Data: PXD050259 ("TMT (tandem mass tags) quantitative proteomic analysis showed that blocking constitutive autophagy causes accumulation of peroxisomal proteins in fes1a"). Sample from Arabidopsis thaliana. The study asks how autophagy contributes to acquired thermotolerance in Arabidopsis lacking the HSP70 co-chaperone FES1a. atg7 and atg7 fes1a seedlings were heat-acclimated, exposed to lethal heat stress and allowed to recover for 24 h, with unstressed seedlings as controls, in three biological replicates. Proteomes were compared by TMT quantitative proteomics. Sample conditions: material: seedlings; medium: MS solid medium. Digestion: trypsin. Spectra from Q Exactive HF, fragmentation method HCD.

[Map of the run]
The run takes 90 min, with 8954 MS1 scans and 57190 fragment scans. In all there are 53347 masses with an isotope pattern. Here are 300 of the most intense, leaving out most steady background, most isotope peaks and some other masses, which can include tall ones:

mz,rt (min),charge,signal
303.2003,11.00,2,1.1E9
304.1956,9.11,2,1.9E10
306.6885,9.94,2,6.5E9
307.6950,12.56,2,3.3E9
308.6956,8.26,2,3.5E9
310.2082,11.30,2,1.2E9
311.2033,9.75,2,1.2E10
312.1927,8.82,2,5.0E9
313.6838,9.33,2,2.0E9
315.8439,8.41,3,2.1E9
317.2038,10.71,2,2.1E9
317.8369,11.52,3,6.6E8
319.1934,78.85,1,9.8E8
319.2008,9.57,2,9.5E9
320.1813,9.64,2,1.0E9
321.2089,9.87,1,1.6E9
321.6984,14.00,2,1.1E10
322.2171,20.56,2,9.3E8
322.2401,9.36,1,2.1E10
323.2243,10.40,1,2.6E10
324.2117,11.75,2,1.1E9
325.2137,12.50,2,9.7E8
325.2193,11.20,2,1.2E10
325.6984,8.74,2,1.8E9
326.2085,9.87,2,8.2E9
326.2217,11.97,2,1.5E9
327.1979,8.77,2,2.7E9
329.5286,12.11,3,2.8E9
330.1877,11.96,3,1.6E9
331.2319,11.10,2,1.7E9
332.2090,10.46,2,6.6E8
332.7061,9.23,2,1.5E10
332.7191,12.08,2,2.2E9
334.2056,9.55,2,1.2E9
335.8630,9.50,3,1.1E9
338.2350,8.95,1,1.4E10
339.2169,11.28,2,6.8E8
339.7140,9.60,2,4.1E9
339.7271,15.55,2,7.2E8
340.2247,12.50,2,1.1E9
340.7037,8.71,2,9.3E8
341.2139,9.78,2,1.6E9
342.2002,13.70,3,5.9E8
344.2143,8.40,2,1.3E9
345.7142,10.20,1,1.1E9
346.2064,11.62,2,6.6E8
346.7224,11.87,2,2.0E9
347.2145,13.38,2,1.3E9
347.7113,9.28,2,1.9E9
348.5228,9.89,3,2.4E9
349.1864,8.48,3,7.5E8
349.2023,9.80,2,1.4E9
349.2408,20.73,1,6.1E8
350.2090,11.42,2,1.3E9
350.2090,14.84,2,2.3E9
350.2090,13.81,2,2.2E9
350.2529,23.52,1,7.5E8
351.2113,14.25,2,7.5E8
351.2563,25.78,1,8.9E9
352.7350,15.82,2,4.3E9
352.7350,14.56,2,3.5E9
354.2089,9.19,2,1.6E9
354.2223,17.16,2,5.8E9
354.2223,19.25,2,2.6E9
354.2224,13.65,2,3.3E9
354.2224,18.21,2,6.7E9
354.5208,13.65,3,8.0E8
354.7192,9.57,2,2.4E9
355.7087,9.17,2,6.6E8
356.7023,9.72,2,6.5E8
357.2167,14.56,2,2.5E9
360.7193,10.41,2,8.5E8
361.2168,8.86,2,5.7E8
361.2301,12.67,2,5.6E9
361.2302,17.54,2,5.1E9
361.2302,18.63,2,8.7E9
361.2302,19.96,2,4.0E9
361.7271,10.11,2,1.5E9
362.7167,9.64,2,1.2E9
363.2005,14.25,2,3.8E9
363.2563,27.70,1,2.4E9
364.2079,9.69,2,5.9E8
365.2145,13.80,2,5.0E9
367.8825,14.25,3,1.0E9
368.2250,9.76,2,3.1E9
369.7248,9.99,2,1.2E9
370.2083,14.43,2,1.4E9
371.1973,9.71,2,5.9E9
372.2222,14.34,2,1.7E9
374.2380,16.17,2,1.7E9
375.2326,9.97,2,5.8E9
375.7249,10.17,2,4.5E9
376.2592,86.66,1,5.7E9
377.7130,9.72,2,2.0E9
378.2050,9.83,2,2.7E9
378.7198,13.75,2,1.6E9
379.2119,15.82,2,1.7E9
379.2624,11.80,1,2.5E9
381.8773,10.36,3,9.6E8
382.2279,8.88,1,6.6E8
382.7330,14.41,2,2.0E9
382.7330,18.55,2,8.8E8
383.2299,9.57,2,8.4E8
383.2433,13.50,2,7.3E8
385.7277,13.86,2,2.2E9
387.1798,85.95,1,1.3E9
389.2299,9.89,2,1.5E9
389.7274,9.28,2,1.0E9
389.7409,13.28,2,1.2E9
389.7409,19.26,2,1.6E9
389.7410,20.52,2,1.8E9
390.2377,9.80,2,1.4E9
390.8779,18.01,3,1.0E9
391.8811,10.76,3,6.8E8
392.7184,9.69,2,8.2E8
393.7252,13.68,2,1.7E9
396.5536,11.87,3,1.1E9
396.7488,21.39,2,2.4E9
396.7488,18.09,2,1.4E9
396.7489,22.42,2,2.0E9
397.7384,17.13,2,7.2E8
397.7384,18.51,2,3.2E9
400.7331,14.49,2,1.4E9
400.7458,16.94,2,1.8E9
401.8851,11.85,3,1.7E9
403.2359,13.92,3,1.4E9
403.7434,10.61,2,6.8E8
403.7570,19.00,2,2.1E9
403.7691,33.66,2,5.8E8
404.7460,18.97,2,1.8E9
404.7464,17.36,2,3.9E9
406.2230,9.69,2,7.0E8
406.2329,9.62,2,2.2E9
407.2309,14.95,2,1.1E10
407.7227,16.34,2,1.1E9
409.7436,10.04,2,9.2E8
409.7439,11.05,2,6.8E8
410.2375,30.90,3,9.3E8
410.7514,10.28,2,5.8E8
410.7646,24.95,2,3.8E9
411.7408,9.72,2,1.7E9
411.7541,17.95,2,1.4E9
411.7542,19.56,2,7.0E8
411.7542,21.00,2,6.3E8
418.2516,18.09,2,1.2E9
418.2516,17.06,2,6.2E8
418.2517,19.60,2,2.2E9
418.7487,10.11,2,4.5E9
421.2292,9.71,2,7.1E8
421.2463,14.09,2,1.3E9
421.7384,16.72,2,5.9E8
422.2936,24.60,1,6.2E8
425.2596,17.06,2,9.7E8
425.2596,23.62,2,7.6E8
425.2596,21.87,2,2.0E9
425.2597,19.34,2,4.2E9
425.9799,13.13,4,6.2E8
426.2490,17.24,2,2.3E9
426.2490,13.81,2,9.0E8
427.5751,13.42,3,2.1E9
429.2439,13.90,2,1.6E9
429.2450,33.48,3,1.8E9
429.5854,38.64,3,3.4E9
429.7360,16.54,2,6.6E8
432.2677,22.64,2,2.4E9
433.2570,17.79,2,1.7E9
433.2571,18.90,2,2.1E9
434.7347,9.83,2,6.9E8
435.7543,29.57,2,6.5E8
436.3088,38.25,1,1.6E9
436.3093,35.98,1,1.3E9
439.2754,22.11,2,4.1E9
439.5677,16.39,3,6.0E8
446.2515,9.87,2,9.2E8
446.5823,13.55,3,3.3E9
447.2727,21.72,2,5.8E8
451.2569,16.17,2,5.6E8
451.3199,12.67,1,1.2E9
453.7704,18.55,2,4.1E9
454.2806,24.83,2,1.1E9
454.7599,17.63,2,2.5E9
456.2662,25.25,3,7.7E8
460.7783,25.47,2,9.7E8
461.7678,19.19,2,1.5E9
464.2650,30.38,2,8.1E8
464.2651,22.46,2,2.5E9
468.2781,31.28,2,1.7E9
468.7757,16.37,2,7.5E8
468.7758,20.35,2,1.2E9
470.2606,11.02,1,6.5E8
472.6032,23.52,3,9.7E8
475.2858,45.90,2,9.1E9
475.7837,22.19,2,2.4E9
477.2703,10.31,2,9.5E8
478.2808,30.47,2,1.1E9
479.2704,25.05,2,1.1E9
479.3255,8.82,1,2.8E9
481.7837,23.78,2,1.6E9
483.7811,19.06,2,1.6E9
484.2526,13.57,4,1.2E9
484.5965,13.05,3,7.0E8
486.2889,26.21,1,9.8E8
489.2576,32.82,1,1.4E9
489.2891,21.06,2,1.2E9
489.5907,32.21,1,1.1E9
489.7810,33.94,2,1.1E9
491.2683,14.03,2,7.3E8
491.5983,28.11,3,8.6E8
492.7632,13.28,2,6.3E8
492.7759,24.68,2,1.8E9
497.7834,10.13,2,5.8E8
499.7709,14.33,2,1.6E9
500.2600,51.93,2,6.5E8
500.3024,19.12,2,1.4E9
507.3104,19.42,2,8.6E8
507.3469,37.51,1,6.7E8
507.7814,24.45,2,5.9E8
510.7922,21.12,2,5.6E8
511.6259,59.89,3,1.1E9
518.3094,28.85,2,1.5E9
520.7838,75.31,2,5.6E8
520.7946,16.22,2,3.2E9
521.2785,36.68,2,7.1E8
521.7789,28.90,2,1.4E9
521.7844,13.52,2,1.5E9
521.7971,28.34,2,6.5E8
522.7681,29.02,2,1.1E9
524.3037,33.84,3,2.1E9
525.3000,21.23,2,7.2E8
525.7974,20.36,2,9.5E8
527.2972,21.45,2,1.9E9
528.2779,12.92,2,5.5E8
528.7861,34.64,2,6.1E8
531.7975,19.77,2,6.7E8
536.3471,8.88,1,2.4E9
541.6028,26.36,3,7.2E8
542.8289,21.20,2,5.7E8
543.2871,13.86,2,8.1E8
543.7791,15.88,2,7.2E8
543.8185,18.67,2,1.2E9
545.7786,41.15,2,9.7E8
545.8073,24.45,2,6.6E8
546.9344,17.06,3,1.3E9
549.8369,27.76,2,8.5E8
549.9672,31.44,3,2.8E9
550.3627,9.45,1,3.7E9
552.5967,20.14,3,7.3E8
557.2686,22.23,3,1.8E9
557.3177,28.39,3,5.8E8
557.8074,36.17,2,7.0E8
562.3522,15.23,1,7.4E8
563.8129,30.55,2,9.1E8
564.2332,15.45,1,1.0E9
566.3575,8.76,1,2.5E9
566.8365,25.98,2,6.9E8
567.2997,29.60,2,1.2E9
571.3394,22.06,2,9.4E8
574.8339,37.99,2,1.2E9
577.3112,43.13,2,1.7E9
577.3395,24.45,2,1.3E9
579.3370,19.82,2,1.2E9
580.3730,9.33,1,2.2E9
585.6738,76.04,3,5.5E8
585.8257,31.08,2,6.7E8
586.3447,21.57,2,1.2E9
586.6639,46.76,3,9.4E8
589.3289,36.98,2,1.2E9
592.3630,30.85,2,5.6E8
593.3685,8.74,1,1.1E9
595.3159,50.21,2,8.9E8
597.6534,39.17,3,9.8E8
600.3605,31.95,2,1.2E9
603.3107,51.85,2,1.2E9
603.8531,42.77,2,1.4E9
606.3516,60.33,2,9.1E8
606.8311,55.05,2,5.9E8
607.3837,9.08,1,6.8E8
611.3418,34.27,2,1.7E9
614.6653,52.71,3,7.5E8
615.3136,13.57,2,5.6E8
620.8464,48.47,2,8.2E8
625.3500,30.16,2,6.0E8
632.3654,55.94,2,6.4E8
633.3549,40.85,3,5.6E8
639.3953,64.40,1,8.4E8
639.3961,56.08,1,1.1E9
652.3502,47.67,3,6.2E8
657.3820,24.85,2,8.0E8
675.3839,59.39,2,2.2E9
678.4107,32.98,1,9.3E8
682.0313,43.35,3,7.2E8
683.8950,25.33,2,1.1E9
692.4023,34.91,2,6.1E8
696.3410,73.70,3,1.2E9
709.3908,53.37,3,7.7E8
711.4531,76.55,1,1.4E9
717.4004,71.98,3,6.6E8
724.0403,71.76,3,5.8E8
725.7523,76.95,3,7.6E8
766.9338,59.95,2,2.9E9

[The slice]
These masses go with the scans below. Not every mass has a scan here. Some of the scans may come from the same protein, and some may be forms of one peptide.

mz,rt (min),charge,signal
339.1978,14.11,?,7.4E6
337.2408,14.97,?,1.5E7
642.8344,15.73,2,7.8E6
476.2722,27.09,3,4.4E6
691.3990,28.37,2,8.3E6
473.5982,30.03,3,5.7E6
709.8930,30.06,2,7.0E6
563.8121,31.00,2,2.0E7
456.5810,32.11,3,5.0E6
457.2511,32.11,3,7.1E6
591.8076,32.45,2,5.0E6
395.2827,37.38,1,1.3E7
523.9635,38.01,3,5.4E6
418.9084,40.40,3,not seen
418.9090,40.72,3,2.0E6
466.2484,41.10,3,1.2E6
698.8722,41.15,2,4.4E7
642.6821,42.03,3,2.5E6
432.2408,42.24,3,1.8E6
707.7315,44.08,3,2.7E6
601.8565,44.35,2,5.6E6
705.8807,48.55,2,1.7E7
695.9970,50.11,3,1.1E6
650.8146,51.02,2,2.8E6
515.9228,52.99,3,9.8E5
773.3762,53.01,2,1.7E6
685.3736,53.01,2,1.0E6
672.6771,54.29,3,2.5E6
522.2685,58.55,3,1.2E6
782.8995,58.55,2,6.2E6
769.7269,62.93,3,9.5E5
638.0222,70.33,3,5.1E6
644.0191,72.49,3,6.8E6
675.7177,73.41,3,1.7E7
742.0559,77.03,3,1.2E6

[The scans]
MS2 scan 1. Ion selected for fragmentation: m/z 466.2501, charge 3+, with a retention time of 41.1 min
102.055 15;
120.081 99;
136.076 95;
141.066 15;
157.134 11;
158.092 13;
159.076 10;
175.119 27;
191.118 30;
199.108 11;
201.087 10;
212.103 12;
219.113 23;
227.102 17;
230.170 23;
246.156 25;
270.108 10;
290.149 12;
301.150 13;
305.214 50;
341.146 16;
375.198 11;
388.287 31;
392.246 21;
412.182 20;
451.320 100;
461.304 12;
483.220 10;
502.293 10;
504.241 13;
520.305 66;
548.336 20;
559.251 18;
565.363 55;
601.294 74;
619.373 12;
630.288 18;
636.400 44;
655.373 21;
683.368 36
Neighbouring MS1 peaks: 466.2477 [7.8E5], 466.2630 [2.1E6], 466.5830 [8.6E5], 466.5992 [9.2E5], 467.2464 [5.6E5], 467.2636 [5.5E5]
Marked peaks: immonium Y = 136.08, y5 = 601.29, b2 = 520.31, intact tag = 305.21, b3 = 683.37, y1 = 175.12, y2 = 246.16, a3 = 655.37, b1 = 392.25, immonium E = 102.06, y1-NH3 = 158.09, y4 = 504.24, y5(2+) = 301.15, y3 = 375.20, b2-H2O = 502.29
First choice: [TMTpro]-SQYIPEEAR - secure, 99%
Source protein: Molybdate-anion transporter (At4g27720.1, I1VCA8)

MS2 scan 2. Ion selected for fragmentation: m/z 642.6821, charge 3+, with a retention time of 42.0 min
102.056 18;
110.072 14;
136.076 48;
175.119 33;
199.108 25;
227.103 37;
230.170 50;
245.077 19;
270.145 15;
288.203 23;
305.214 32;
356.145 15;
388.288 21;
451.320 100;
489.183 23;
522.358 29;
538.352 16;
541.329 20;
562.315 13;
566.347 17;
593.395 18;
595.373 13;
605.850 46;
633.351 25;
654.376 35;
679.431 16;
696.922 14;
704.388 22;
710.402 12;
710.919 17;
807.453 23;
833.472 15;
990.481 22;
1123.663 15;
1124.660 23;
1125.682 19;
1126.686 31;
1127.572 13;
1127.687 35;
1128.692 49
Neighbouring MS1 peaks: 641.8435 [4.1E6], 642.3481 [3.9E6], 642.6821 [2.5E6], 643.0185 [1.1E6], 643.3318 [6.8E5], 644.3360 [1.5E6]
Marked peaks: y1 = 451.32, intact tag = 305.21, y2 = 522.36, b3 = 633.35, b7 = 990.48, b4 = 704.39, immonium E = 102.06, y3 = 593.40, b2 = 562.32
First choice: [TMTpro]-QEAAGNDLTEAAK[TMTpro] - probable, 90%
Source protein: Protein TIME FOR COFFEE (TIC, Q94KE2)

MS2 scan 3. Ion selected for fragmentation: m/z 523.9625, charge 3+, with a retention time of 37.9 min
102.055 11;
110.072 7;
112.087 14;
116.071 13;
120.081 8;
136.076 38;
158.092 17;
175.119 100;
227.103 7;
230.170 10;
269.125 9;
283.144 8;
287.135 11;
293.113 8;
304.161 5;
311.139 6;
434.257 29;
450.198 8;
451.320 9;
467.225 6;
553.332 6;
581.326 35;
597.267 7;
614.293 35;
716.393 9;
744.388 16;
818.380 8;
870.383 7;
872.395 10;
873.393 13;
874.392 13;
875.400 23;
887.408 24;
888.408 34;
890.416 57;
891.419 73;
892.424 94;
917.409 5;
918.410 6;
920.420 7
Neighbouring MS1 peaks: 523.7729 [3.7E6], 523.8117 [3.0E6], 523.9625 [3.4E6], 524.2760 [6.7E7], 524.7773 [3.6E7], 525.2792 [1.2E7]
Marked peaks: y1 = 175.12, y1-NH3 = 158.09, immonium R-NH3 = 112.09, immonium E = 102.06, immonium H = 110.07
First choice: [TMTpro]-ASHPELQVEVR picked at isotope +1 - outside chance, 25%; else [TMTpro]-RWFPAREFR picked at isotope +1 - outside chance, 5%; else another sequence or form - favoured, 70%
Source protein: hypothetical protein (AT9943_LOCUS14298, A0A7G2EWY5), if the peptide is right

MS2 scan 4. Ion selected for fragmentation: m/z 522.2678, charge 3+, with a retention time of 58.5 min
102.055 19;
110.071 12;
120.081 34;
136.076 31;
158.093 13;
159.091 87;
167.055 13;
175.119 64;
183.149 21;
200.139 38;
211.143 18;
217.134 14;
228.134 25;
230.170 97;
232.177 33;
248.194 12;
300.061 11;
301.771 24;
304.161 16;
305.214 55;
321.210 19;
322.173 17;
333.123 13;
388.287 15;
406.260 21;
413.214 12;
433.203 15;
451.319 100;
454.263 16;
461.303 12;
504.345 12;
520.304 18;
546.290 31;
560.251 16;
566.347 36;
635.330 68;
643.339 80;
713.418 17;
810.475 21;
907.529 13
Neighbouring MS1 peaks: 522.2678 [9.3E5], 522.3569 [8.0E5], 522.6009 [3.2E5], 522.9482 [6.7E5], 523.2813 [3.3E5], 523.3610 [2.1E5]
Marked peaks: immonium W = 159.09, y5 = 643.34, b3 = 635.33, y1 = 175.12, intact tag = 305.21, y4 = 546.29, b1 = 406.26, immonium E = 102.06, b2 = 520.30, y5(2+) = 322.17, y2 = 304.16, y3 = 433.20, y1-NH3 = 158.09
First choice: [TMTpro]-TNDWTPLEER - secure, 99%
Source protein: Molybdate-anion transporter (At4g27720.1, I1VCA8)

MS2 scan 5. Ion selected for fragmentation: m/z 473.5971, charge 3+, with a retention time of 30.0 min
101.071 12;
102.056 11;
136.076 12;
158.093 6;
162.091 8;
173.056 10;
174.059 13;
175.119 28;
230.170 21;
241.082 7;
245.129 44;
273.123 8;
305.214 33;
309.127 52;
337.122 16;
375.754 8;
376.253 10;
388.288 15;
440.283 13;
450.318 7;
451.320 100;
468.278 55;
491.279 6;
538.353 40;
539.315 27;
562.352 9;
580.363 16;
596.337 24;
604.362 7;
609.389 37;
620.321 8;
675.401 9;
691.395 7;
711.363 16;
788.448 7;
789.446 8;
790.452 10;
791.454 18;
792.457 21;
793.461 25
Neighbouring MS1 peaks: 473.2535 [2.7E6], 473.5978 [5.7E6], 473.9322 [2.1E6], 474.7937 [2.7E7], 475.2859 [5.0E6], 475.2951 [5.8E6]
Marked peaks: y1 = 451.32, b1 = 468.28, intact tag = 305.21, b2 = 539.32, b3 = 596.34, b4 = 711.36, y2 = 580.36, a1 = 440.28, immonium Y = 136.08, immonium Q = 101.07, immonium E = 102.06, y2-H2O = 562.35, y3-NH3 = 691.40
First choice: [TMTpro]-YAGDQEK[TMTpro] - probable, 95%
Source protein: ALBINO3-like protein 1, chloroplastic (ALB4, Q9FYL3)

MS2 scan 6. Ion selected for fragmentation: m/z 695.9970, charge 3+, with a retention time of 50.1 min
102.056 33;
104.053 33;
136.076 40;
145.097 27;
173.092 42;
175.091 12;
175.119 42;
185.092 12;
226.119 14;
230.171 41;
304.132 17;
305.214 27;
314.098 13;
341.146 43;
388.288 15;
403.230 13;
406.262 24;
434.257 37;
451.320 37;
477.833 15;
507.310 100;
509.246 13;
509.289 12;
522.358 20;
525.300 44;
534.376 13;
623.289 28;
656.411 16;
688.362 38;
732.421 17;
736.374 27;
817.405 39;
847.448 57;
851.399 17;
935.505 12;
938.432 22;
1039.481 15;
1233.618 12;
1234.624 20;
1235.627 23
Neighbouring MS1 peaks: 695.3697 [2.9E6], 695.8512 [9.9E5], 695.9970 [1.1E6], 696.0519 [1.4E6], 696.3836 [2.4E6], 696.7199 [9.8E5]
Marked peaks: b2 = 525.30, y1 = 175.12, immonium Y = 136.08, b4 = 817.41, b3 = 688.36, immonium E = 102.06, y5 = 623.29, y6 = 736.37, intact tag = 305.21, y8 = 938.43, y7 = 851.40, y9 = 1039.48, y4 = 509.25
First choice: [TMTpro]-GYYEETTSDINGNYR - secure, 99%
Source protein: hypothetical protein (AT9943_LOCUS14298, A0A7G2EWY5)

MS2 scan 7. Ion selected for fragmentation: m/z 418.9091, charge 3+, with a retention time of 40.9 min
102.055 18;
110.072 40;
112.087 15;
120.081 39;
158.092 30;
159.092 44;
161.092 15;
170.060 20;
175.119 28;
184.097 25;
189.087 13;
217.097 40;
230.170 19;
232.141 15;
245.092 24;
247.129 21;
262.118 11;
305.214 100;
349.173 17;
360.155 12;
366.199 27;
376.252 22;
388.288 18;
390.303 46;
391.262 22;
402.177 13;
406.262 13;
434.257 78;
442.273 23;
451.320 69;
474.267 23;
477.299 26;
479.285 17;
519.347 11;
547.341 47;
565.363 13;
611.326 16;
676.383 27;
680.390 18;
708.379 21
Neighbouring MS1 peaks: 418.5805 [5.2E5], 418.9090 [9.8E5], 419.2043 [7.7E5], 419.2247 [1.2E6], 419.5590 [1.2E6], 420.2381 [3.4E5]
Marked peaks: intact tag = 305.21, b1 = 434.26, b2 = 547.34, immonium H = 110.07, y1-NH3 = 158.09, y1 = 175.12, y4 = 474.27, y6 = 708.38, immonium E = 102.06, y5 = 611.33, y2 = 232.14, immonium R-NH3 = 112.09, a1 = 406.26, a2 = 519.35
First choice: [TMTpro]-EIPHLEGR - secure, 99%
Source protein: DNA-directed RNA polymerase subunit beta (rpoB, P50546)

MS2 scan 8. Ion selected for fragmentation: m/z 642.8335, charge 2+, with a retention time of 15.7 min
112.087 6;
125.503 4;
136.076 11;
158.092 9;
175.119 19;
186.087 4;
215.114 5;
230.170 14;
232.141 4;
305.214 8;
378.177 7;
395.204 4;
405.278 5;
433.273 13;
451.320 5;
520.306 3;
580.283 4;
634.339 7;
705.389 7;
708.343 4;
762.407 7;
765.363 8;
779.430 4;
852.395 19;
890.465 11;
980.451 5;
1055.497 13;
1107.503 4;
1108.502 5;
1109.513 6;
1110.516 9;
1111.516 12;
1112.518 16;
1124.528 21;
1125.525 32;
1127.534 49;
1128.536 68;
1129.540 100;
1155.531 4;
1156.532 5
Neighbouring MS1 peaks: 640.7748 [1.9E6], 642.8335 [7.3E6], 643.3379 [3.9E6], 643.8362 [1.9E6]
Marked peaks: y9 = 852.40, y1 = 175.12, b1 = 433.27, b7 = 890.47, immonium Y = 136.08, y1-NH3 = 158.09, y8 = 765.36, intact tag = 305.21, b5 = 705.39, y3-NH3 = 378.18, b6 = 762.41, immonium R-NH3 = 112.09, y2-NH3 = 215.11, a1 = 405.28, y5 = 580.28, internal GGA = 186.09, y2 = 232.14, y3 = 395.20, y7 = 708.34, b2 = 520.31
First choice: [TMTpro]-QSGGAGQYGR - secure, 99%
Source protein: Elongation factor G-1, mitochondrial (MEFG1, Q9C641) (or a close relative)

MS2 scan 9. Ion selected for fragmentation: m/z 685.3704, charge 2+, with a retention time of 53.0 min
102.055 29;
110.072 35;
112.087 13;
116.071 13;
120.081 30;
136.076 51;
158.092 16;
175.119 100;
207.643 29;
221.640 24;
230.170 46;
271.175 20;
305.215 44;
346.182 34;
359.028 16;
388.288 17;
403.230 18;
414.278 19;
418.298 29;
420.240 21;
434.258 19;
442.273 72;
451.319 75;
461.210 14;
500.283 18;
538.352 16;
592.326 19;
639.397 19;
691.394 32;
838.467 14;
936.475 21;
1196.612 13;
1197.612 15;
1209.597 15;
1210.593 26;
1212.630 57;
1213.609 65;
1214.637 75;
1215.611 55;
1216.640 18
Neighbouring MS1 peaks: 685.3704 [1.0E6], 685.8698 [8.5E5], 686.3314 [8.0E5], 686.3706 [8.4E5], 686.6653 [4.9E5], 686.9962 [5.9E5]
Marked peaks: y1 = 175.12, intact tag = 305.22, b4 = 691.39, immonium F = 120.08, immonium E = 102.06, y8 = 936.48, b1 = 434.26, b3 = 592.33, y3 = 403.23, y1-NH3 = 158.09, b5 = 838.47, immonium R-NH3 = 112.09
First choice: [TMTpro]-ESAVFEVER - secure, 99%
Source protein: ABC transporter B family member 20 (ABCB20, Q9M3B9)

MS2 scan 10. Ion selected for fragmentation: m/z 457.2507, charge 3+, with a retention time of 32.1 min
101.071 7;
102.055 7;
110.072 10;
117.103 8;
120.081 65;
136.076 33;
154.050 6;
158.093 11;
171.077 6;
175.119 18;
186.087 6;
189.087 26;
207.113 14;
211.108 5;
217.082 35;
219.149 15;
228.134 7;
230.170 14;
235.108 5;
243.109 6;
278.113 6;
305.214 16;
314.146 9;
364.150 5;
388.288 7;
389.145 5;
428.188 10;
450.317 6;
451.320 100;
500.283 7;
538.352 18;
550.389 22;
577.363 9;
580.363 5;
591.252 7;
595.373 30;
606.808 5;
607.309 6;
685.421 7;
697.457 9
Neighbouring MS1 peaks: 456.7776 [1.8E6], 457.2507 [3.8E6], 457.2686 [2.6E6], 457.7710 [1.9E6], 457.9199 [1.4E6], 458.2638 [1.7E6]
Marked peaks: y1 = 175.12, intact tag = 305.21, y1-NH3 = 158.09, b3-H2O = 685.42, immonium E = 102.06
First choice: [TMTpro]-RLEEMTER picked at isotope +2 - uncertain, 40%; else another sequence or form - uncertain, 60%
Source protein: DEAD-box ATP-dependent RNA helicase 21 (RH21, P93008), if the peptide is right

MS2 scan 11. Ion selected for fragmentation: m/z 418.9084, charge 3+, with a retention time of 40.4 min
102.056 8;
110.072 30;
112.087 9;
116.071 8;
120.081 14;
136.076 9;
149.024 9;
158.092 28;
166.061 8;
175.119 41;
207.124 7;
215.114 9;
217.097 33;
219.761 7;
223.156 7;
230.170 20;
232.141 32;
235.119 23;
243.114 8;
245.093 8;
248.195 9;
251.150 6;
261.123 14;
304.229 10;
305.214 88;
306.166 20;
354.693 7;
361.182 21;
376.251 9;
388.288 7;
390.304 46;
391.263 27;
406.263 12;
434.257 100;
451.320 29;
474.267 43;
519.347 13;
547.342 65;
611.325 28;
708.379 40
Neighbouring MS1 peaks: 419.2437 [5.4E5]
The same precursor as scan 7. Shared peaks include that scan's b1, b2, y1, y2, y4, y5 and y6.
Marked peaks: b1 = 434.26, intact tag = 305.21, b2 = 547.34, y4 = 474.27, y1 = 175.12, y6 = 708.38, y2 = 232.14, immonium H = 110.07, y1-NH3 = 158.09, y5 = 611.33, internal PH = 235.12, y3 = 361.18, y5(2+) = 306.17, a2 = 519.35, a1 = 406.26, immonium R-NH3 = 112.09, y2-NH3 = 215.11, immonium E = 102.06, internal PH-CO = 207.12, y6(2+) = 354.69, internal HL-CO = 223.16, internal HL = 251.15
First choice: [TMTpro]-EIPHLEGR - secure, 99%
Source protein: DNA-directed RNA polymerase subunit beta (rpoB, P50546)

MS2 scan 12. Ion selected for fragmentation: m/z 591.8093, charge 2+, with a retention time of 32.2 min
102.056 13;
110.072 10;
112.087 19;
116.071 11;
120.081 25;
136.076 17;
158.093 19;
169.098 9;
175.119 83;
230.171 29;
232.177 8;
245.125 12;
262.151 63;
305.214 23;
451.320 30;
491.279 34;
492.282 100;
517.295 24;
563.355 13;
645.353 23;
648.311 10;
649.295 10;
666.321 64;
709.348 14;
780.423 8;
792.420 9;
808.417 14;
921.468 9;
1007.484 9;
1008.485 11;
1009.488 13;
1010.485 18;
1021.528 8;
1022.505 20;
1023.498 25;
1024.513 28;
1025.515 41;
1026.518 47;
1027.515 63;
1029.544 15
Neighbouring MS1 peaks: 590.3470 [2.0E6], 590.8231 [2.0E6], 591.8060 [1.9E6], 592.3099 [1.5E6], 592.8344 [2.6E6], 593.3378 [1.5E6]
Marked peaks: y1 = 175.12, y5 = 666.32, y2 = 262.15, immonium F = 120.08, b2 = 517.30, b3 = 645.35, intact tag = 305.21, y1-NH3 = 158.09, immonium R-NH3 = 112.09, immonium E = 102.06, y2-NH3 = 245.13, y5-NH3 = 649.30, y5-H2O = 648.31, b5 = 921.47, b4 = 792.42
First choice: [TMTpro]-PDQFESR - secure, 99%
Source protein: hypothetical protein (At3g12345, A0A384KES6)

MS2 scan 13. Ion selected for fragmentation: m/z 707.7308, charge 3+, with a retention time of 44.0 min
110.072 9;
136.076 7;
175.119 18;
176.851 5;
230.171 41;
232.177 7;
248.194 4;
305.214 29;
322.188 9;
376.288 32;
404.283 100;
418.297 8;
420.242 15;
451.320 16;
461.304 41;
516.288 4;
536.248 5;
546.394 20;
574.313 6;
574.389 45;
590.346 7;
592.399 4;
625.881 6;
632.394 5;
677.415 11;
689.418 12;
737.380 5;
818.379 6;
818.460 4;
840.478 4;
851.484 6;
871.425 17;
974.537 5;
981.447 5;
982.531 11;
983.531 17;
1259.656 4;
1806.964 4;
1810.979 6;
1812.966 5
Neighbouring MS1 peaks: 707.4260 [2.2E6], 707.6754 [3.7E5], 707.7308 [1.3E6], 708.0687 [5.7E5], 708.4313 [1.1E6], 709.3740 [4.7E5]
Marked peaks: intact tag = 305.21, y1 = 175.12, y8 = 871.43, b1 = 420.24, b4 = 689.42, b3 = 590.35, b6(2+) = 625.88, y13(2+) = 851.48, b5 = 818.46, y5 = 516.29
First choice: [TMTpro]-DGIVEK[TMTpro]PEEAAAQR - secure, 99%
Source protein: DEAD-box ATP-dependent RNA helicase 21 (RH21, P93008)

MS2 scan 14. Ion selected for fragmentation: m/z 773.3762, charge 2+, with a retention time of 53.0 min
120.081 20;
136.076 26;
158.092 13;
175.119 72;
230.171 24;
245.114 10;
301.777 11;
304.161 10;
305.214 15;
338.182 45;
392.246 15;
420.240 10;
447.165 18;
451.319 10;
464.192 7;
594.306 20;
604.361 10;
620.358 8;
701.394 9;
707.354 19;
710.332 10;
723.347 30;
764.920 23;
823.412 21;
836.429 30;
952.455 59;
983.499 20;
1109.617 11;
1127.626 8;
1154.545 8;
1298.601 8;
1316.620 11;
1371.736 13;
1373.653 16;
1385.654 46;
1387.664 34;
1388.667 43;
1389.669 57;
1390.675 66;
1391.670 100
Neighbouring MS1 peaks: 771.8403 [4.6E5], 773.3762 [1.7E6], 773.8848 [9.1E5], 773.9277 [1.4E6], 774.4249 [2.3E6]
Marked peaks: y1 = 175.12, y7 = 952.46, b5 = 836.43, b4 = 723.35, y6 = 823.41, immonium F = 120.08, b3 = 594.31, b6 = 983.50, y3-NH3 = 447.17, b1 = 392.25, intact tag = 305.21, y1-NH3 = 158.09, y5 = 710.33, y2 = 304.16, y3 = 464.19
First choice: [TMTpro]-SSDEIFVC[Carbamidomethyl]ER - probable, 90%
Source protein: Uncharacterized protein At5g64816 (At5g64816, Q8L8Q8)

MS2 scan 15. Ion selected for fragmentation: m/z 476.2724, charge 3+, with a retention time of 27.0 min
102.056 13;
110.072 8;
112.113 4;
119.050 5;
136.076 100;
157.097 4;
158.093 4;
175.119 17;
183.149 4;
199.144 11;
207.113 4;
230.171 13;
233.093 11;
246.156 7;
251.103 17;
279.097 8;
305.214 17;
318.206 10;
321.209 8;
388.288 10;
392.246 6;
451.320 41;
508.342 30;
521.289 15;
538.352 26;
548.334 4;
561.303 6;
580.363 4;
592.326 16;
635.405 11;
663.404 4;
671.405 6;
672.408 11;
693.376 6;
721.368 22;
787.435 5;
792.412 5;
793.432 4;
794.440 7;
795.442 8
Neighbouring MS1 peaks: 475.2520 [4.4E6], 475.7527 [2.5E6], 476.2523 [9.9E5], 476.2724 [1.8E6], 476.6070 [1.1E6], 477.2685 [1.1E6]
Marked peaks: y1 = 451.32, y2 = 538.35, b4 = 721.37, intact tag = 305.21, b3 = 592.33, b2 = 521.29, immonium E = 102.06, y3 = 635.41, y3(2+) = 318.21, b1 = 392.25, a4 = 693.38, b5 = 792.41
First choice: [TMTpro]-SEAEAPSK[TMTpro] - secure, 98%
Source protein: Protein TIME FOR COFFEE (TIC, Q94KE2)

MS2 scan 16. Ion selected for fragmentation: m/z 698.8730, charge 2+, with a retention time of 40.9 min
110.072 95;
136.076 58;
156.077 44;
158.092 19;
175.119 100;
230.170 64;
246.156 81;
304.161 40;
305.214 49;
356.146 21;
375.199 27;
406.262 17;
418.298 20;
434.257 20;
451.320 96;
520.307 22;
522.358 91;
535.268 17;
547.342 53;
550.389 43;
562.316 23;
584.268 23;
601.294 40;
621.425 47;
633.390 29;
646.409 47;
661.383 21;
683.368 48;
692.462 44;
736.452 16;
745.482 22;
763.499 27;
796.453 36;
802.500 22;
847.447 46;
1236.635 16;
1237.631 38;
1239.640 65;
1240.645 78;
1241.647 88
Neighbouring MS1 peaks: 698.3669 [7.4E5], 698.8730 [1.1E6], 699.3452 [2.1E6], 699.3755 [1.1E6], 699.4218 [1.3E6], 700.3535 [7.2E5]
Same neutral mass as scan 1, in a different charge state and at about the same time. Recurring here: scan 1's b2, b3, y1, y2, y3 and y5.
Marked peaks: y1 = 175.12, y2 = 246.16, immonium Y = 136.08, intact tag = 305.21, b3 = 683.37, y5 = 601.29, b4 = 796.45, y3 = 375.20, y5-NH3 = 584.27, b2 = 520.31, internal PEE = 356.15, y1-NH3 = 158.09
First choice: [TMTpro]-SQYIPEEAR - secure, 99%
Source protein: Molybdate-anion transporter (At4g27720.1, I1VCA8)

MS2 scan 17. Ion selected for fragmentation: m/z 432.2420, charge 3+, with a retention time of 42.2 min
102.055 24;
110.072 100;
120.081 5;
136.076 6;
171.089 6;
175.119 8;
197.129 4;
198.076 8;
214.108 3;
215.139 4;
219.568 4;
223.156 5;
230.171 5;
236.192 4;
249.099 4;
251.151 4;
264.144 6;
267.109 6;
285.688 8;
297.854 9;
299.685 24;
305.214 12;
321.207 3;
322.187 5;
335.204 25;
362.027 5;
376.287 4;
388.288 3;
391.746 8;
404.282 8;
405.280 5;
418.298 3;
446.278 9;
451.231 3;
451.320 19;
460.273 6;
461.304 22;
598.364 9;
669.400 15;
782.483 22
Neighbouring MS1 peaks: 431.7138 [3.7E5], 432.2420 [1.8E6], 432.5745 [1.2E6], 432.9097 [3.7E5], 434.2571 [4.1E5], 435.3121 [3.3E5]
Marked peaks: immonium H = 110.07, b4(2+) = 335.20, b3(2+) = 299.69, immonium E = 102.06, b2 = 461.30, b5 = 782.48, b4 = 669.40, intact tag = 305.21, b3 = 598.36, b1 = 404.28, b5(2+) = 391.75, b6(2+) = 460.27, internal HE = 267.11, internal HAL = 322.19, internal LH-CO = 223.16, a1 = 376.29, internal LH = 251.15, internal HE-H2O = 249.10, internal ALHE = 451.23
First choice: [TMTpro]-VGHALHELD - probable, 95%
Source protein: Phytanoyl-CoA dioxygenase (PAHX, Q9ZVF6)

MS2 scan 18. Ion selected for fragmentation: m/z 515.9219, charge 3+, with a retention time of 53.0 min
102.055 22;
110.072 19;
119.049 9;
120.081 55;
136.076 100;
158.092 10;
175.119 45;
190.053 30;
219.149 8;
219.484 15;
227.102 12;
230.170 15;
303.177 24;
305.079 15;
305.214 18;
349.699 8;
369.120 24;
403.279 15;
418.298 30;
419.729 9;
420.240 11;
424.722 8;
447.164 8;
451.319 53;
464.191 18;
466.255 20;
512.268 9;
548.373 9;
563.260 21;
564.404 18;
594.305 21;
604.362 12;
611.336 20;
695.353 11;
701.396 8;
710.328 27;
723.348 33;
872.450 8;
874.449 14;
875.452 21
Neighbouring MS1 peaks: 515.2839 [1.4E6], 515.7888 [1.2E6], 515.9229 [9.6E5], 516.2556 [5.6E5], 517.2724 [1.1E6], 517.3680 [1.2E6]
The same neutral mass as scan 14, in a different charge state and at about the same time. The peaks in common include scan 14's b3, b4, y1, y3 and y5.
Marked peaks: immonium F = 120.08, y1 = 175.12, b4 = 723.35, y5 = 710.33, immonium E = 102.06, b3 = 594.31, y4 = 563.26, y3 = 464.19, intact tag = 305.21, a4 = 695.35, y1-NH3 = 158.09, y3-NH3 = 447.16
First choice: [TMTpro]-SSDEIFVC[Carbamidomethyl]ER - secure, 99%
Source protein: Uncharacterized protein At5g64816 (At5g64816, Q8L8Q8)

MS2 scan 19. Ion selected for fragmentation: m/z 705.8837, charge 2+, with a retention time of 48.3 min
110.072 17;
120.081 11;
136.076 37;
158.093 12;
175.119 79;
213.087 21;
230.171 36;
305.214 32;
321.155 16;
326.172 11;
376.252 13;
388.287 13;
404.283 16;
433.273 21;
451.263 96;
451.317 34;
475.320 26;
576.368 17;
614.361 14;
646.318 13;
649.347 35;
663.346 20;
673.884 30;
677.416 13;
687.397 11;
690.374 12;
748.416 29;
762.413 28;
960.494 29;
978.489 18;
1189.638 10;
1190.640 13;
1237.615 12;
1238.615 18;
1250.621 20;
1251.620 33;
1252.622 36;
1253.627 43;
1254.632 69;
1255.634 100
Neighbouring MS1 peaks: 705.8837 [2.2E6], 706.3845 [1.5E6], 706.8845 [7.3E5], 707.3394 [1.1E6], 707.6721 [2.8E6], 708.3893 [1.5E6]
Marked peaks: y3 = 451.26, y1 = 175.12, immonium Y = 136.08, b3 = 649.35, intact tag = 305.21, b6 = 960.49, b4 = 748.42, y6 = 762.41, b1 = 433.27, y5 = 663.35, y8 = 978.49, y2-NH3 = 321.16, y5-NH3 = 646.32, y1-NH3 = 158.09, internal EVP = 326.17
First choice: [TMTpro]-QSEVPDIYR - secure, 99%
Source protein: Sucrose-phosphate synthase 4 (SPS4, F4JLK2)

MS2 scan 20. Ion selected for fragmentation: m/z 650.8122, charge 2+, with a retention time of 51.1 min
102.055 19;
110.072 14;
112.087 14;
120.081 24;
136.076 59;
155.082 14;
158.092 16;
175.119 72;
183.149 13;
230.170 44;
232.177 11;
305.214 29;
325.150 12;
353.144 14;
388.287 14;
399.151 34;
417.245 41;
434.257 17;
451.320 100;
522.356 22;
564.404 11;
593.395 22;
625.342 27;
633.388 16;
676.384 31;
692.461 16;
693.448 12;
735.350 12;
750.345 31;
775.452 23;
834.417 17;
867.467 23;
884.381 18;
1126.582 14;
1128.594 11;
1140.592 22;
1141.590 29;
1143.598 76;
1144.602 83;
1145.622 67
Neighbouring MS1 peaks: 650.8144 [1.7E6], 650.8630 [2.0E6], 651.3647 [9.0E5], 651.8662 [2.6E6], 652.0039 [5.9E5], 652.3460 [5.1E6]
Marked peaks: y1 = 175.12, y3 = 417.25, y6 = 750.35, intact tag = 305.21, immonium E = 102.06, b5 = 884.38, y1-NH3 = 158.09, immonium R-NH3 = 112.09
First choice: [TMTpro]-MDSMDLER - probable, 90%
Source protein: Elongation factor G-1, mitochondrial (MEFG1, Q9C641) (or a close relative)

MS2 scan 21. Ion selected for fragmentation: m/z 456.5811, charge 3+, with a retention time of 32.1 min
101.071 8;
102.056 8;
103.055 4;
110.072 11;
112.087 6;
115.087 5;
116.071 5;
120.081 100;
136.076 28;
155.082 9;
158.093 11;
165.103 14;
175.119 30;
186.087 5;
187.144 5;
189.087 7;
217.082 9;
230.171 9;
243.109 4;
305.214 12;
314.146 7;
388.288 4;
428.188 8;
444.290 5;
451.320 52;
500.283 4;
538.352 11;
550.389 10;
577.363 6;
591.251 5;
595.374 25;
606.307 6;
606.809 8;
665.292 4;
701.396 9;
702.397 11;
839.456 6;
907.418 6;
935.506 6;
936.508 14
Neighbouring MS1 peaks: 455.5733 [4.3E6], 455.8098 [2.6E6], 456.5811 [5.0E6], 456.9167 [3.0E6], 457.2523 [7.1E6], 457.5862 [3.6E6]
Marked peaks: y1 = 175.12, intact tag = 305.21, y1-NH3 = 158.09, immonium E = 102.06, immonium R-NH3 = 112.09, y7 = 907.42, y5 = 665.29
First choice: [TMTpro]-RLEEMTER - probable, 90%
Source protein: DEAD-box ATP-dependent RNA helicase 21 (RH21, P93008)

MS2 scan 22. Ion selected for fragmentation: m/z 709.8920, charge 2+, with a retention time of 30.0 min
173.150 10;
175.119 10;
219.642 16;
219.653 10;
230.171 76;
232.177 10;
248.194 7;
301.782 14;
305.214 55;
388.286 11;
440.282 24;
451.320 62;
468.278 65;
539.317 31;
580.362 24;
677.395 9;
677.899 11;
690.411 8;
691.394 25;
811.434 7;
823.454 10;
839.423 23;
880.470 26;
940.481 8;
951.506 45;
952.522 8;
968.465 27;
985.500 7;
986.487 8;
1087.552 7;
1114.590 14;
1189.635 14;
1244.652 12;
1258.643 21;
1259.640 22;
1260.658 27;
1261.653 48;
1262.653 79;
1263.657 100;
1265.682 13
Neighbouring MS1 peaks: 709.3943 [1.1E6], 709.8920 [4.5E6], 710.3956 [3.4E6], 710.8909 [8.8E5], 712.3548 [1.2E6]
The same neutral mass as scan 5, in a different charge state and at about the same time. The peaks in common include scan 5's b1, b2, y1 and y2.
Marked peaks: b1 = 468.28, y1 = 451.32, intact tag = 305.21, y6 = 951.51, b2 = 539.32, b6 = 968.47, y5 = 880.47, y3-NH3 = 691.39, y2 = 580.36, a1 = 440.28, b5 = 839.42, y4 = 823.45, y3-H2O = 690.41
First choice: [TMTpro]-YAGDQEK[TMTpro] - probable, 85%; else another sequence or form - outside chance, 15%
Source protein: ALBINO3-like protein 1, chloroplastic (ALB4, Q9FYL3)

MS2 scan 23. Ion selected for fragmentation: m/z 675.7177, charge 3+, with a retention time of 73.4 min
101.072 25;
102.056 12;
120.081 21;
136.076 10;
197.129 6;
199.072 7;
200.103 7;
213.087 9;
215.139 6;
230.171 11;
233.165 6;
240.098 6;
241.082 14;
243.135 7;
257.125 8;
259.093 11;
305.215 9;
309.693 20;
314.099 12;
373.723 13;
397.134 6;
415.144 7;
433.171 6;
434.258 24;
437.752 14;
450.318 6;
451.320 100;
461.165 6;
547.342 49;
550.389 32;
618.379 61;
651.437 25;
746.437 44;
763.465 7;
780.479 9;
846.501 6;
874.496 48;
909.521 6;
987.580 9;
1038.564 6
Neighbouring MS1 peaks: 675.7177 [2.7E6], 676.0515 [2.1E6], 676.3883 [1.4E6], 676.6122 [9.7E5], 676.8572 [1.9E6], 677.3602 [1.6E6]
Marked peaks: y1 = 451.32, b3 = 618.38, b2 = 547.34, b5 = 874.50, b4 = 746.44, y2 = 550.39, y3 = 651.44, immonium Q = 101.07, b1 = 434.26, internal EE-H2O = 241.08, immonium E = 102.06, internal EE = 259.09, intact tag = 305.22, y4 = 780.48, b6 = 987.58, internal QQ = 257.13, internal AQ = 200.10, internal IE = 243.14, y5 = 909.52, y6 = 1038.56, internal IE-CO = 215.14, a5 = 846.50
First choice: [TMTpro]-ELAQQIEEETVK[TMTpro] - secure, 99%
Source protein: DEAD-box ATP-dependent RNA helicase 21 (RH21, P93008)

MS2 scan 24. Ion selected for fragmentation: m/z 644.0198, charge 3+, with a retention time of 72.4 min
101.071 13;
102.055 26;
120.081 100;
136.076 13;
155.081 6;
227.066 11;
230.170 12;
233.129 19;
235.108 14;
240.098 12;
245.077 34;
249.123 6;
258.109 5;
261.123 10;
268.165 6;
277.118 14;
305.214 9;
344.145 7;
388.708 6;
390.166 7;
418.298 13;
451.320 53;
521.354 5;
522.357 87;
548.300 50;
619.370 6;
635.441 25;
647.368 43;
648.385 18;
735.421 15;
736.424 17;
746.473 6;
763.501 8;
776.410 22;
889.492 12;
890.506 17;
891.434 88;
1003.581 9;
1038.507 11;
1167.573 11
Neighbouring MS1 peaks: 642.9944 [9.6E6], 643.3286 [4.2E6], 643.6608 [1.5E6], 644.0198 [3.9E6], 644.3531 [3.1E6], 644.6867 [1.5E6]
Marked peaks: immonium F = 120.08, b6 = 891.43, y2 = 522.36, y1 = 451.32, b3 = 548.30, b4 = 647.37, internal ED = 245.08, immonium E = 102.06, y3 = 635.44, b5 = 776.41, internal FE = 277.12, immonium Q = 101.07, internal EQ-H2O = 240.10, b7 = 1038.51, internal ED-H2O = 227.07, intact tag = 305.21, y4 = 763.50, internal VED = 344.15, internal FE-CO = 249.12, a4 = 619.37, y4-NH3 = 746.47, internal EQ = 258.11
First choice: [TMTpro]-GGEVEDFEQLAK[TMTpro] - secure, 99%
Source protein: 5'-adenylylsulfate reductase 2, chloroplastic (APR2, P92981)

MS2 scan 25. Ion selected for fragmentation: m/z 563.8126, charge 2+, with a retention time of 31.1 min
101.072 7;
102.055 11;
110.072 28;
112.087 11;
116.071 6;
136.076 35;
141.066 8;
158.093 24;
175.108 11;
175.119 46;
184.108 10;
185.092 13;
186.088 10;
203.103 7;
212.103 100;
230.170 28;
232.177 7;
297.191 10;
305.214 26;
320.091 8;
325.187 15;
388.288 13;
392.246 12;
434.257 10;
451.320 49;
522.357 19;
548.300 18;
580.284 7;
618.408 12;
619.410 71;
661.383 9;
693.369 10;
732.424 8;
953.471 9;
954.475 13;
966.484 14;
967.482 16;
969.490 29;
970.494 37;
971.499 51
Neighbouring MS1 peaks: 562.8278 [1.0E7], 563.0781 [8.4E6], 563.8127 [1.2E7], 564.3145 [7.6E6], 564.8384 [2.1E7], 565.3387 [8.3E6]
Marked peaks: y1 = 175.12, immonium Y = 136.08, intact tag = 305.21, y1-NH3 = 158.09, b2 = 548.30, immonium E = 102.06, immonium R-NH3 = 112.09, y6 = 693.37, b1 = 434.26, b3 = 661.38, b4 = 732.42
First choice: [TMTpro]-ENIAYGR - secure, 98%
Source protein: ABC transporter B family member 20 (ABCB20, Q9M3B9) (or a close relative)

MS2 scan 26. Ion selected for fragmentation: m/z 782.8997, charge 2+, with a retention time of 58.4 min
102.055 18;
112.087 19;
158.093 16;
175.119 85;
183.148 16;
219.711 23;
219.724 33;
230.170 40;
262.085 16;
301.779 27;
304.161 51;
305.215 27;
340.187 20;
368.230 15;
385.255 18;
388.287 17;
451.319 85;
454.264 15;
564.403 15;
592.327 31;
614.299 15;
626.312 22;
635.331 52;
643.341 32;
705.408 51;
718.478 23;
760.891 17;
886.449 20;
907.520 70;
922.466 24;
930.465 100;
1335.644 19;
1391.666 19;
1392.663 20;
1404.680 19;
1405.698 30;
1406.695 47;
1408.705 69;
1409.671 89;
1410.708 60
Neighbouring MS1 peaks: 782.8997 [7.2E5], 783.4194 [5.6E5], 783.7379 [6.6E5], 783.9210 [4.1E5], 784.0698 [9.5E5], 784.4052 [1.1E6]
The same neutral mass as scan 4, in a different charge state and at about the same time. Shared peaks include scan 4's b3, y1, y2 and y5.
Marked peaks: y7 = 930.47, y1 = 175.12, b3 = 635.33, y2 = 304.16, y5 = 643.34, intact tag = 305.22, b5 = 922.47, y5-NH3 = 626.31, internal PLE = 340.19, immonium R-NH3 = 112.09, immonium E = 102.06, y1-NH3 = 158.09
First choice: [TMTpro]-TNDWTPLEER - probable, 90%
Source protein: Molybdate-anion transporter (At4g27720.1, I1VCA8)

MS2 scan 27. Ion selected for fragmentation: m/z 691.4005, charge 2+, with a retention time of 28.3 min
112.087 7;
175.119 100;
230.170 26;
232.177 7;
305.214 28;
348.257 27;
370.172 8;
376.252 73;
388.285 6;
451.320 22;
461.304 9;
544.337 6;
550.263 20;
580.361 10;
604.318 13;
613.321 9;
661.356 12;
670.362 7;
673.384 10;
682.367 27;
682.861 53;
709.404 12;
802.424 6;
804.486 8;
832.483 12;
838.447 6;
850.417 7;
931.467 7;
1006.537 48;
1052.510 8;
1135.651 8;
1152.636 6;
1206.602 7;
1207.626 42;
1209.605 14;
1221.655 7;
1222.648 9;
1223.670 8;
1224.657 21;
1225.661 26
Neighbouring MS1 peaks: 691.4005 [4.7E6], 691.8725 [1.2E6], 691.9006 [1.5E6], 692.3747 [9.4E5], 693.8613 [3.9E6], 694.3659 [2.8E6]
Marked peaks: b1 = 376.25, y6 = 1006.54, intact tag = 305.21, a1 = 348.26, y1 = 451.32, y3 = 709.40, y2 = 580.36, b4 = 673.38, b6 = 931.47, b5 = 802.42, y4 = 838.45, b3 = 544.34
First choice: [TMTpro]-APAEEEK[TMTpro] - probable, 90%
Source protein: Histone H2B.3 (At2g28720, Q9SI96)

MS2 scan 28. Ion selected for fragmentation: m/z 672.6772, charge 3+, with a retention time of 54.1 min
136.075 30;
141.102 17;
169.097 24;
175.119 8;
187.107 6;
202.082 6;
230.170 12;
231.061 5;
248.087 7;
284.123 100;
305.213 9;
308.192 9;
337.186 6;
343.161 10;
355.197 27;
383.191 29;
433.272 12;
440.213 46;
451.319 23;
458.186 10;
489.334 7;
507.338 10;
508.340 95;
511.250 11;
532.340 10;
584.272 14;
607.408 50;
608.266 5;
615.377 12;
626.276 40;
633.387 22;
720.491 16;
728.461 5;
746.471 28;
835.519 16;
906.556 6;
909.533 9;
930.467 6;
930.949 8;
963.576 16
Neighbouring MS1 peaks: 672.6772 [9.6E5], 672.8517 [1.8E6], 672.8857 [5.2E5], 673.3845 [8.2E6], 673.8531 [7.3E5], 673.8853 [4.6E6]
Marked peaks: immonium Y = 136.08, y9(2+) = 584.27, intact tag = 305.21, y1 = 175.12, b2 = 489.33
First choice: [TMTpro]-IAPFDERYEQEASR picked at isotope +1 - uncertain, 50%; else another sequence or form - uncertain, 50%
Source protein: DNA-directed RNA polymerase subunit beta (rpoB, P50546), if the peptide is right

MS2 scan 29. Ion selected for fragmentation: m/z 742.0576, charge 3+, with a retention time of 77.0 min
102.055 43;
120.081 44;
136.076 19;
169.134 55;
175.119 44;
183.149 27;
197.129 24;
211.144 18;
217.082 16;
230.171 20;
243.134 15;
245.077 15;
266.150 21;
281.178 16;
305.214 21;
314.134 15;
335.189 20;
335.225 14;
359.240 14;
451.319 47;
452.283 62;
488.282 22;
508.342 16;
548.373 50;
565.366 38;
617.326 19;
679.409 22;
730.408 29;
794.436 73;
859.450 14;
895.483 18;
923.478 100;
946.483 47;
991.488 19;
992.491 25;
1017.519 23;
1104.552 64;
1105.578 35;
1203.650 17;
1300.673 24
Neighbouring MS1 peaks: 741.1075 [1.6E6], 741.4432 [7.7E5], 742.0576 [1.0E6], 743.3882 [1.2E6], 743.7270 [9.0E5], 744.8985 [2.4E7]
Marked peaks: b5 = 923.48, b4 = 794.44, y10 = 1104.55, b1 = 452.28, internal PV-CO = 169.13, y8 = 946.48, y1 = 175.12, immonium F = 120.08, immonium E = 102.06, b2 = 565.37, y6 = 730.41, internal PV = 197.13, y12 = 1300.67, y9 = 1017.52, b3 = 679.41, y4 = 488.28, intact tag = 305.21, y5 = 617.33, a5 = 895.48, internal SE = 217.08, internal DE = 245.08, internal EL = 243.13, y7 = 859.45, y3 = 359.24
First choice: [TMTpro]-FLNDEPVSASELEEAIR picked at isotope +1 - secure, 99%
Source protein: Elongation factor G-1, mitochondrial (MEFG1, Q9C641)

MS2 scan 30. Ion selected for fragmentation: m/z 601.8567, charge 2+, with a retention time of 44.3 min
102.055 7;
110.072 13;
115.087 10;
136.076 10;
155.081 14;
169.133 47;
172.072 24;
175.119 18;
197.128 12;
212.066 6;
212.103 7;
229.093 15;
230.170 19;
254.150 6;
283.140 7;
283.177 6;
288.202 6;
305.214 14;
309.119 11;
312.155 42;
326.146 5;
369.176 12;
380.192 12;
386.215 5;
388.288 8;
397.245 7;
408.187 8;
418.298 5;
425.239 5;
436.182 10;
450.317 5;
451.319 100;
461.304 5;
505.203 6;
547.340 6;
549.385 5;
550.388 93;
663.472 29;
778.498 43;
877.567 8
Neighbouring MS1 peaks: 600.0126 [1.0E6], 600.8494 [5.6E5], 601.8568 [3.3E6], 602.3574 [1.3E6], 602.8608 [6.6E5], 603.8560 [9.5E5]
Marked peaks: y1 = 451.32, y2 = 550.39, internal PV-CO = 169.13, y4 = 778.50, internal PVD = 312.16, y3 = 663.47, b2 = 172.07, b3 = 229.09, intact tag = 305.21, internal GP = 155.08, internal GPVD = 369.18, internal PV = 197.13, b4-NH3 = 309.12, b5-NH3 = 408.19, y5 = 877.57, internal GGP = 212.10, b3-NH3 = 212.07, internal GPV = 254.15, internal PVDI = 425.24, b4 = 326.15
First choice: NGGPVDIVK[TMTpro] - secure, 99%
Source protein: Sucrose-phosphate synthase 4 (SPS4, F4JLK2)

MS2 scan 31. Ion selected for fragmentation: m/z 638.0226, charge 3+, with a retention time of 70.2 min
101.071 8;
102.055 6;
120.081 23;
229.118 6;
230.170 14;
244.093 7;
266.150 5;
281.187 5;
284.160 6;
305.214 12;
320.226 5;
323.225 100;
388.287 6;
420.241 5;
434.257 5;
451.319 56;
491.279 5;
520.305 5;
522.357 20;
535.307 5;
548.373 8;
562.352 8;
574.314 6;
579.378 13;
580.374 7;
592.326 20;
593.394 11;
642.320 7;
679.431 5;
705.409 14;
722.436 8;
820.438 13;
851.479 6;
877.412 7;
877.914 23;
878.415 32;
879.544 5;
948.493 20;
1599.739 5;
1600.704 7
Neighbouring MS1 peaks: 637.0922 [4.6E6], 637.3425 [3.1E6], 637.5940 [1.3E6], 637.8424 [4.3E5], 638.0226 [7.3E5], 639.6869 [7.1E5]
Marked peaks: y1 = 451.32, y2 = 522.36, b3 = 592.33, b6 = 948.49, b4 = 705.41, b5 = 820.44, intact tag = 305.21, y3 = 593.39, y4 = 722.44, immonium Q = 101.07, b3-H2O = 574.31, immonium E = 102.06, y5 = 851.48, b2 = 491.28, b1 = 420.24
First choice: [TMTpro]-DATLDQIEEAAK[TMTpro] - secure, 99%
Source protein: ABC transporter B family member 20 (ABCB20, Q9M3B9) (or a close relative)

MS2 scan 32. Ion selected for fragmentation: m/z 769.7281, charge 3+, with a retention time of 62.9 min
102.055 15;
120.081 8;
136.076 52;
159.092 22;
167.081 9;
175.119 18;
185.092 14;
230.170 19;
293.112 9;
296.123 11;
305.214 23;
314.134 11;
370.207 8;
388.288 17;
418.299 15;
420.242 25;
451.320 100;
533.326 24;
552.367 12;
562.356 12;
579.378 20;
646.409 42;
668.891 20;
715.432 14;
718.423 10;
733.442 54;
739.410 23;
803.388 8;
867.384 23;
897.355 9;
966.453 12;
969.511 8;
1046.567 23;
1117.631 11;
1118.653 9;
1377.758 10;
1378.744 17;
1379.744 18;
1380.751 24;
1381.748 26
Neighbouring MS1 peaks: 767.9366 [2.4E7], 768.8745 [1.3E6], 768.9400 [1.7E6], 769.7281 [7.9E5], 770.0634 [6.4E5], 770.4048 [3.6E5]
Marked peaks: y1 = 451.32, b4 = 733.44, immonium Y = 136.08, b3 = 646.41, b1 = 420.24, b2 = 533.33, b7 = 1046.57, y3 = 739.41, intact tag = 305.21, y2 = 579.38, immonium E = 102.06, b4-H2O = 715.43, internal SP = 185.09, y2-NH3 = 562.36, internal PSE = 314.13, internal PSE-H2O = 296.12, internal SP-H2O = 167.08, internal EY = 293.11, y3(2+) = 370.21
First choice: [TMTpro]-DLISPSEYETEC[Carbamidomethyl]QK[TMTpro] - secure, 99%
Source protein: Vacuolar protein sorting-associated protein 28 homolog 1 (VPS28-1, O65421)

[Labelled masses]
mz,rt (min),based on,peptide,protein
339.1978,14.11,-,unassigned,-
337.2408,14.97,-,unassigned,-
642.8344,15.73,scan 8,[TMTpro]-QSGGAGQYGR,MEFG1 (or a close relative)
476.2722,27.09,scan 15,[TMTpro]-SEAEAPSK[TMTpro],TIC
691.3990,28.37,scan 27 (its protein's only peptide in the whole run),[TMTpro]-APAEEEK[TMTpro],At2g28720 (rests on one peptide)
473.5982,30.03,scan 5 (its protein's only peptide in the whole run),[TMTpro]-YAGDQEK[TMTpro],ALB4 (rests on one peptide)
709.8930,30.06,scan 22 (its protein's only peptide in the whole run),[TMTpro]-YAGDQEK[TMTpro],ALB4 (rests on one peptide)
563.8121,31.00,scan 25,[TMTpro]-ENIAYGR,ABCB20 (or a close relative)
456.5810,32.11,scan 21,[TMTpro]-RLEEMTER,RH21
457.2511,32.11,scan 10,[TMTpro]-RLEEMTER picked at isotope +2 (only a guess),"RH21, if the peptide is right"
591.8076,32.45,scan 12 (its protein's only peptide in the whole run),[TMTpro]-PDQFESR,hypothetical protein (A0A384KES6) (rests on one peptide)
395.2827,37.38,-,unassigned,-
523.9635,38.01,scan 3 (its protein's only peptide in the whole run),[TMTpro]-ASHPELQVEVR picked at isotope +1 (only a guess),"hypothetical protein (A0A7G2EWY5), if the peptide is right (rests on one peptide)"
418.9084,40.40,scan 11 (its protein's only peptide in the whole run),[TMTpro]-EIPHLEGR,rpoB (rests on one peptide)
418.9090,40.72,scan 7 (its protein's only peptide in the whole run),[TMTpro]-EIPHLEGR,rpoB (rests on one peptide)
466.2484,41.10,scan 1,[TMTpro]-SQYIPEEAR,Molybdate-anion transporter (I1VCA8)
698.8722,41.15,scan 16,[TMTpro]-SQYIPEEAR,Molybdate-anion transporter (I1VCA8)
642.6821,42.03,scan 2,[TMTpro]-QEAAGNDLTEAAK[TMTpro],TIC
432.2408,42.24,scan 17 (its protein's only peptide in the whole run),[TMTpro]-VGHALHELD,PAHX (rests on one peptide)
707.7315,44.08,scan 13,[TMTpro]-DGIVEK[TMTpro]PEEAAAQR,RH21
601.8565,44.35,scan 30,NGGPVDIVK[TMTpro],SPS4
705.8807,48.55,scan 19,[TMTpro]-QSEVPDIYR,SPS4
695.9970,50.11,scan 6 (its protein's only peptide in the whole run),[TMTpro]-GYYEETTSDINGNYR,hypothetical protein (A0A7G2EWY5) (rests on one peptide)
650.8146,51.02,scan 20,[TMTpro]-MDSMDLER,MEFG1 (or a close relative)
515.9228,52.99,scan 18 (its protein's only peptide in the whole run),[TMTpro]-SSDEIFVC[Carbamidomethyl]ER,At5g64816 (rests on one peptide)
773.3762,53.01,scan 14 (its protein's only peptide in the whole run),[TMTpro]-SSDEIFVC[Carbamidomethyl]ER,At5g64816 (rests on one peptide)
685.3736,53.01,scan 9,[TMTpro]-ESAVFEVER,ABCB20
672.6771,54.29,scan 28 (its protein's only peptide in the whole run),[TMTpro]-IAPFDERYEQEASR picked at isotope +1 (uncertain),"rpoB, if the peptide is right (rests on one peptide)"
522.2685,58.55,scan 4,[TMTpro]-TNDWTPLEER,Molybdate-anion transporter (I1VCA8)
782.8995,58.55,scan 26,[TMTpro]-TNDWTPLEER,Molybdate-anion transporter (I1VCA8)
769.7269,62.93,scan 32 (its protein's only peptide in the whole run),[TMTpro]-DLISPSEYETEC[Carbamidomethyl]QK[TMTpro],VPS28-1 (rests on one peptide)
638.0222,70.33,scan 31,[TMTpro]-DATLDQIEEAAK[TMTpro],ABCB20 (or a close relative)
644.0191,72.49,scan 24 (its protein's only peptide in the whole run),[TMTpro]-GGEVEDFEQLAK[TMTpro],APR2 (rests on one peptide)
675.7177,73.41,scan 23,[TMTpro]-ELAQQIEEETVK[TMTpro],RH21
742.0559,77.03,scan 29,[TMTpro]-FLNDEPVSASELEEAIR picked at isotope +1,MEFG1

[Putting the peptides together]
- Scans 1, 4, 16 and 26: 2 peptides of Molybdate-anion transporter (At4g27720.1, I1VCA8). These scans cover residues 377-385 and 442-451 of its 460 residues.
- Scans 2 and 15: 2 peptides of Protein TIME FOR COFFEE (TIC, Q94KE2). These scans cover residues 328-340 and 403-410 of its 1550 residues.
- Scans 8, 20 and 29: 3 peptides of Elongation factor G-1, mitochondrial (MEFG1, Q9C641). These scans cover residues 108-115, 287-303 and 554-563 of its 754 residues. 2 of the peptides could also come from a close relative.
- Scans 9, 25 and 31: 3 peptides of ABC transporter B family member 20 (ABCB20, Q9M3B9). These scans cover residues 508-526 and 666-674 of its 1408 residues. 2 of the peptides could also come from a close relative.
- Scans 13, 21 and 23: 3 peptides of DEAD-box ATP-dependent RNA helicase 21 (RH21, P93008). These scans cover residues 246-259, 283-290 and 400-411 of its 733 residues. Scan 10 may belong here too.
- Scans 19 and 30: 2 peptides of Sucrose-phosphate synthase 4 (SPS4, F4JLK2). These scans cover residues 582-590 and 627-635 of its 1050 residues.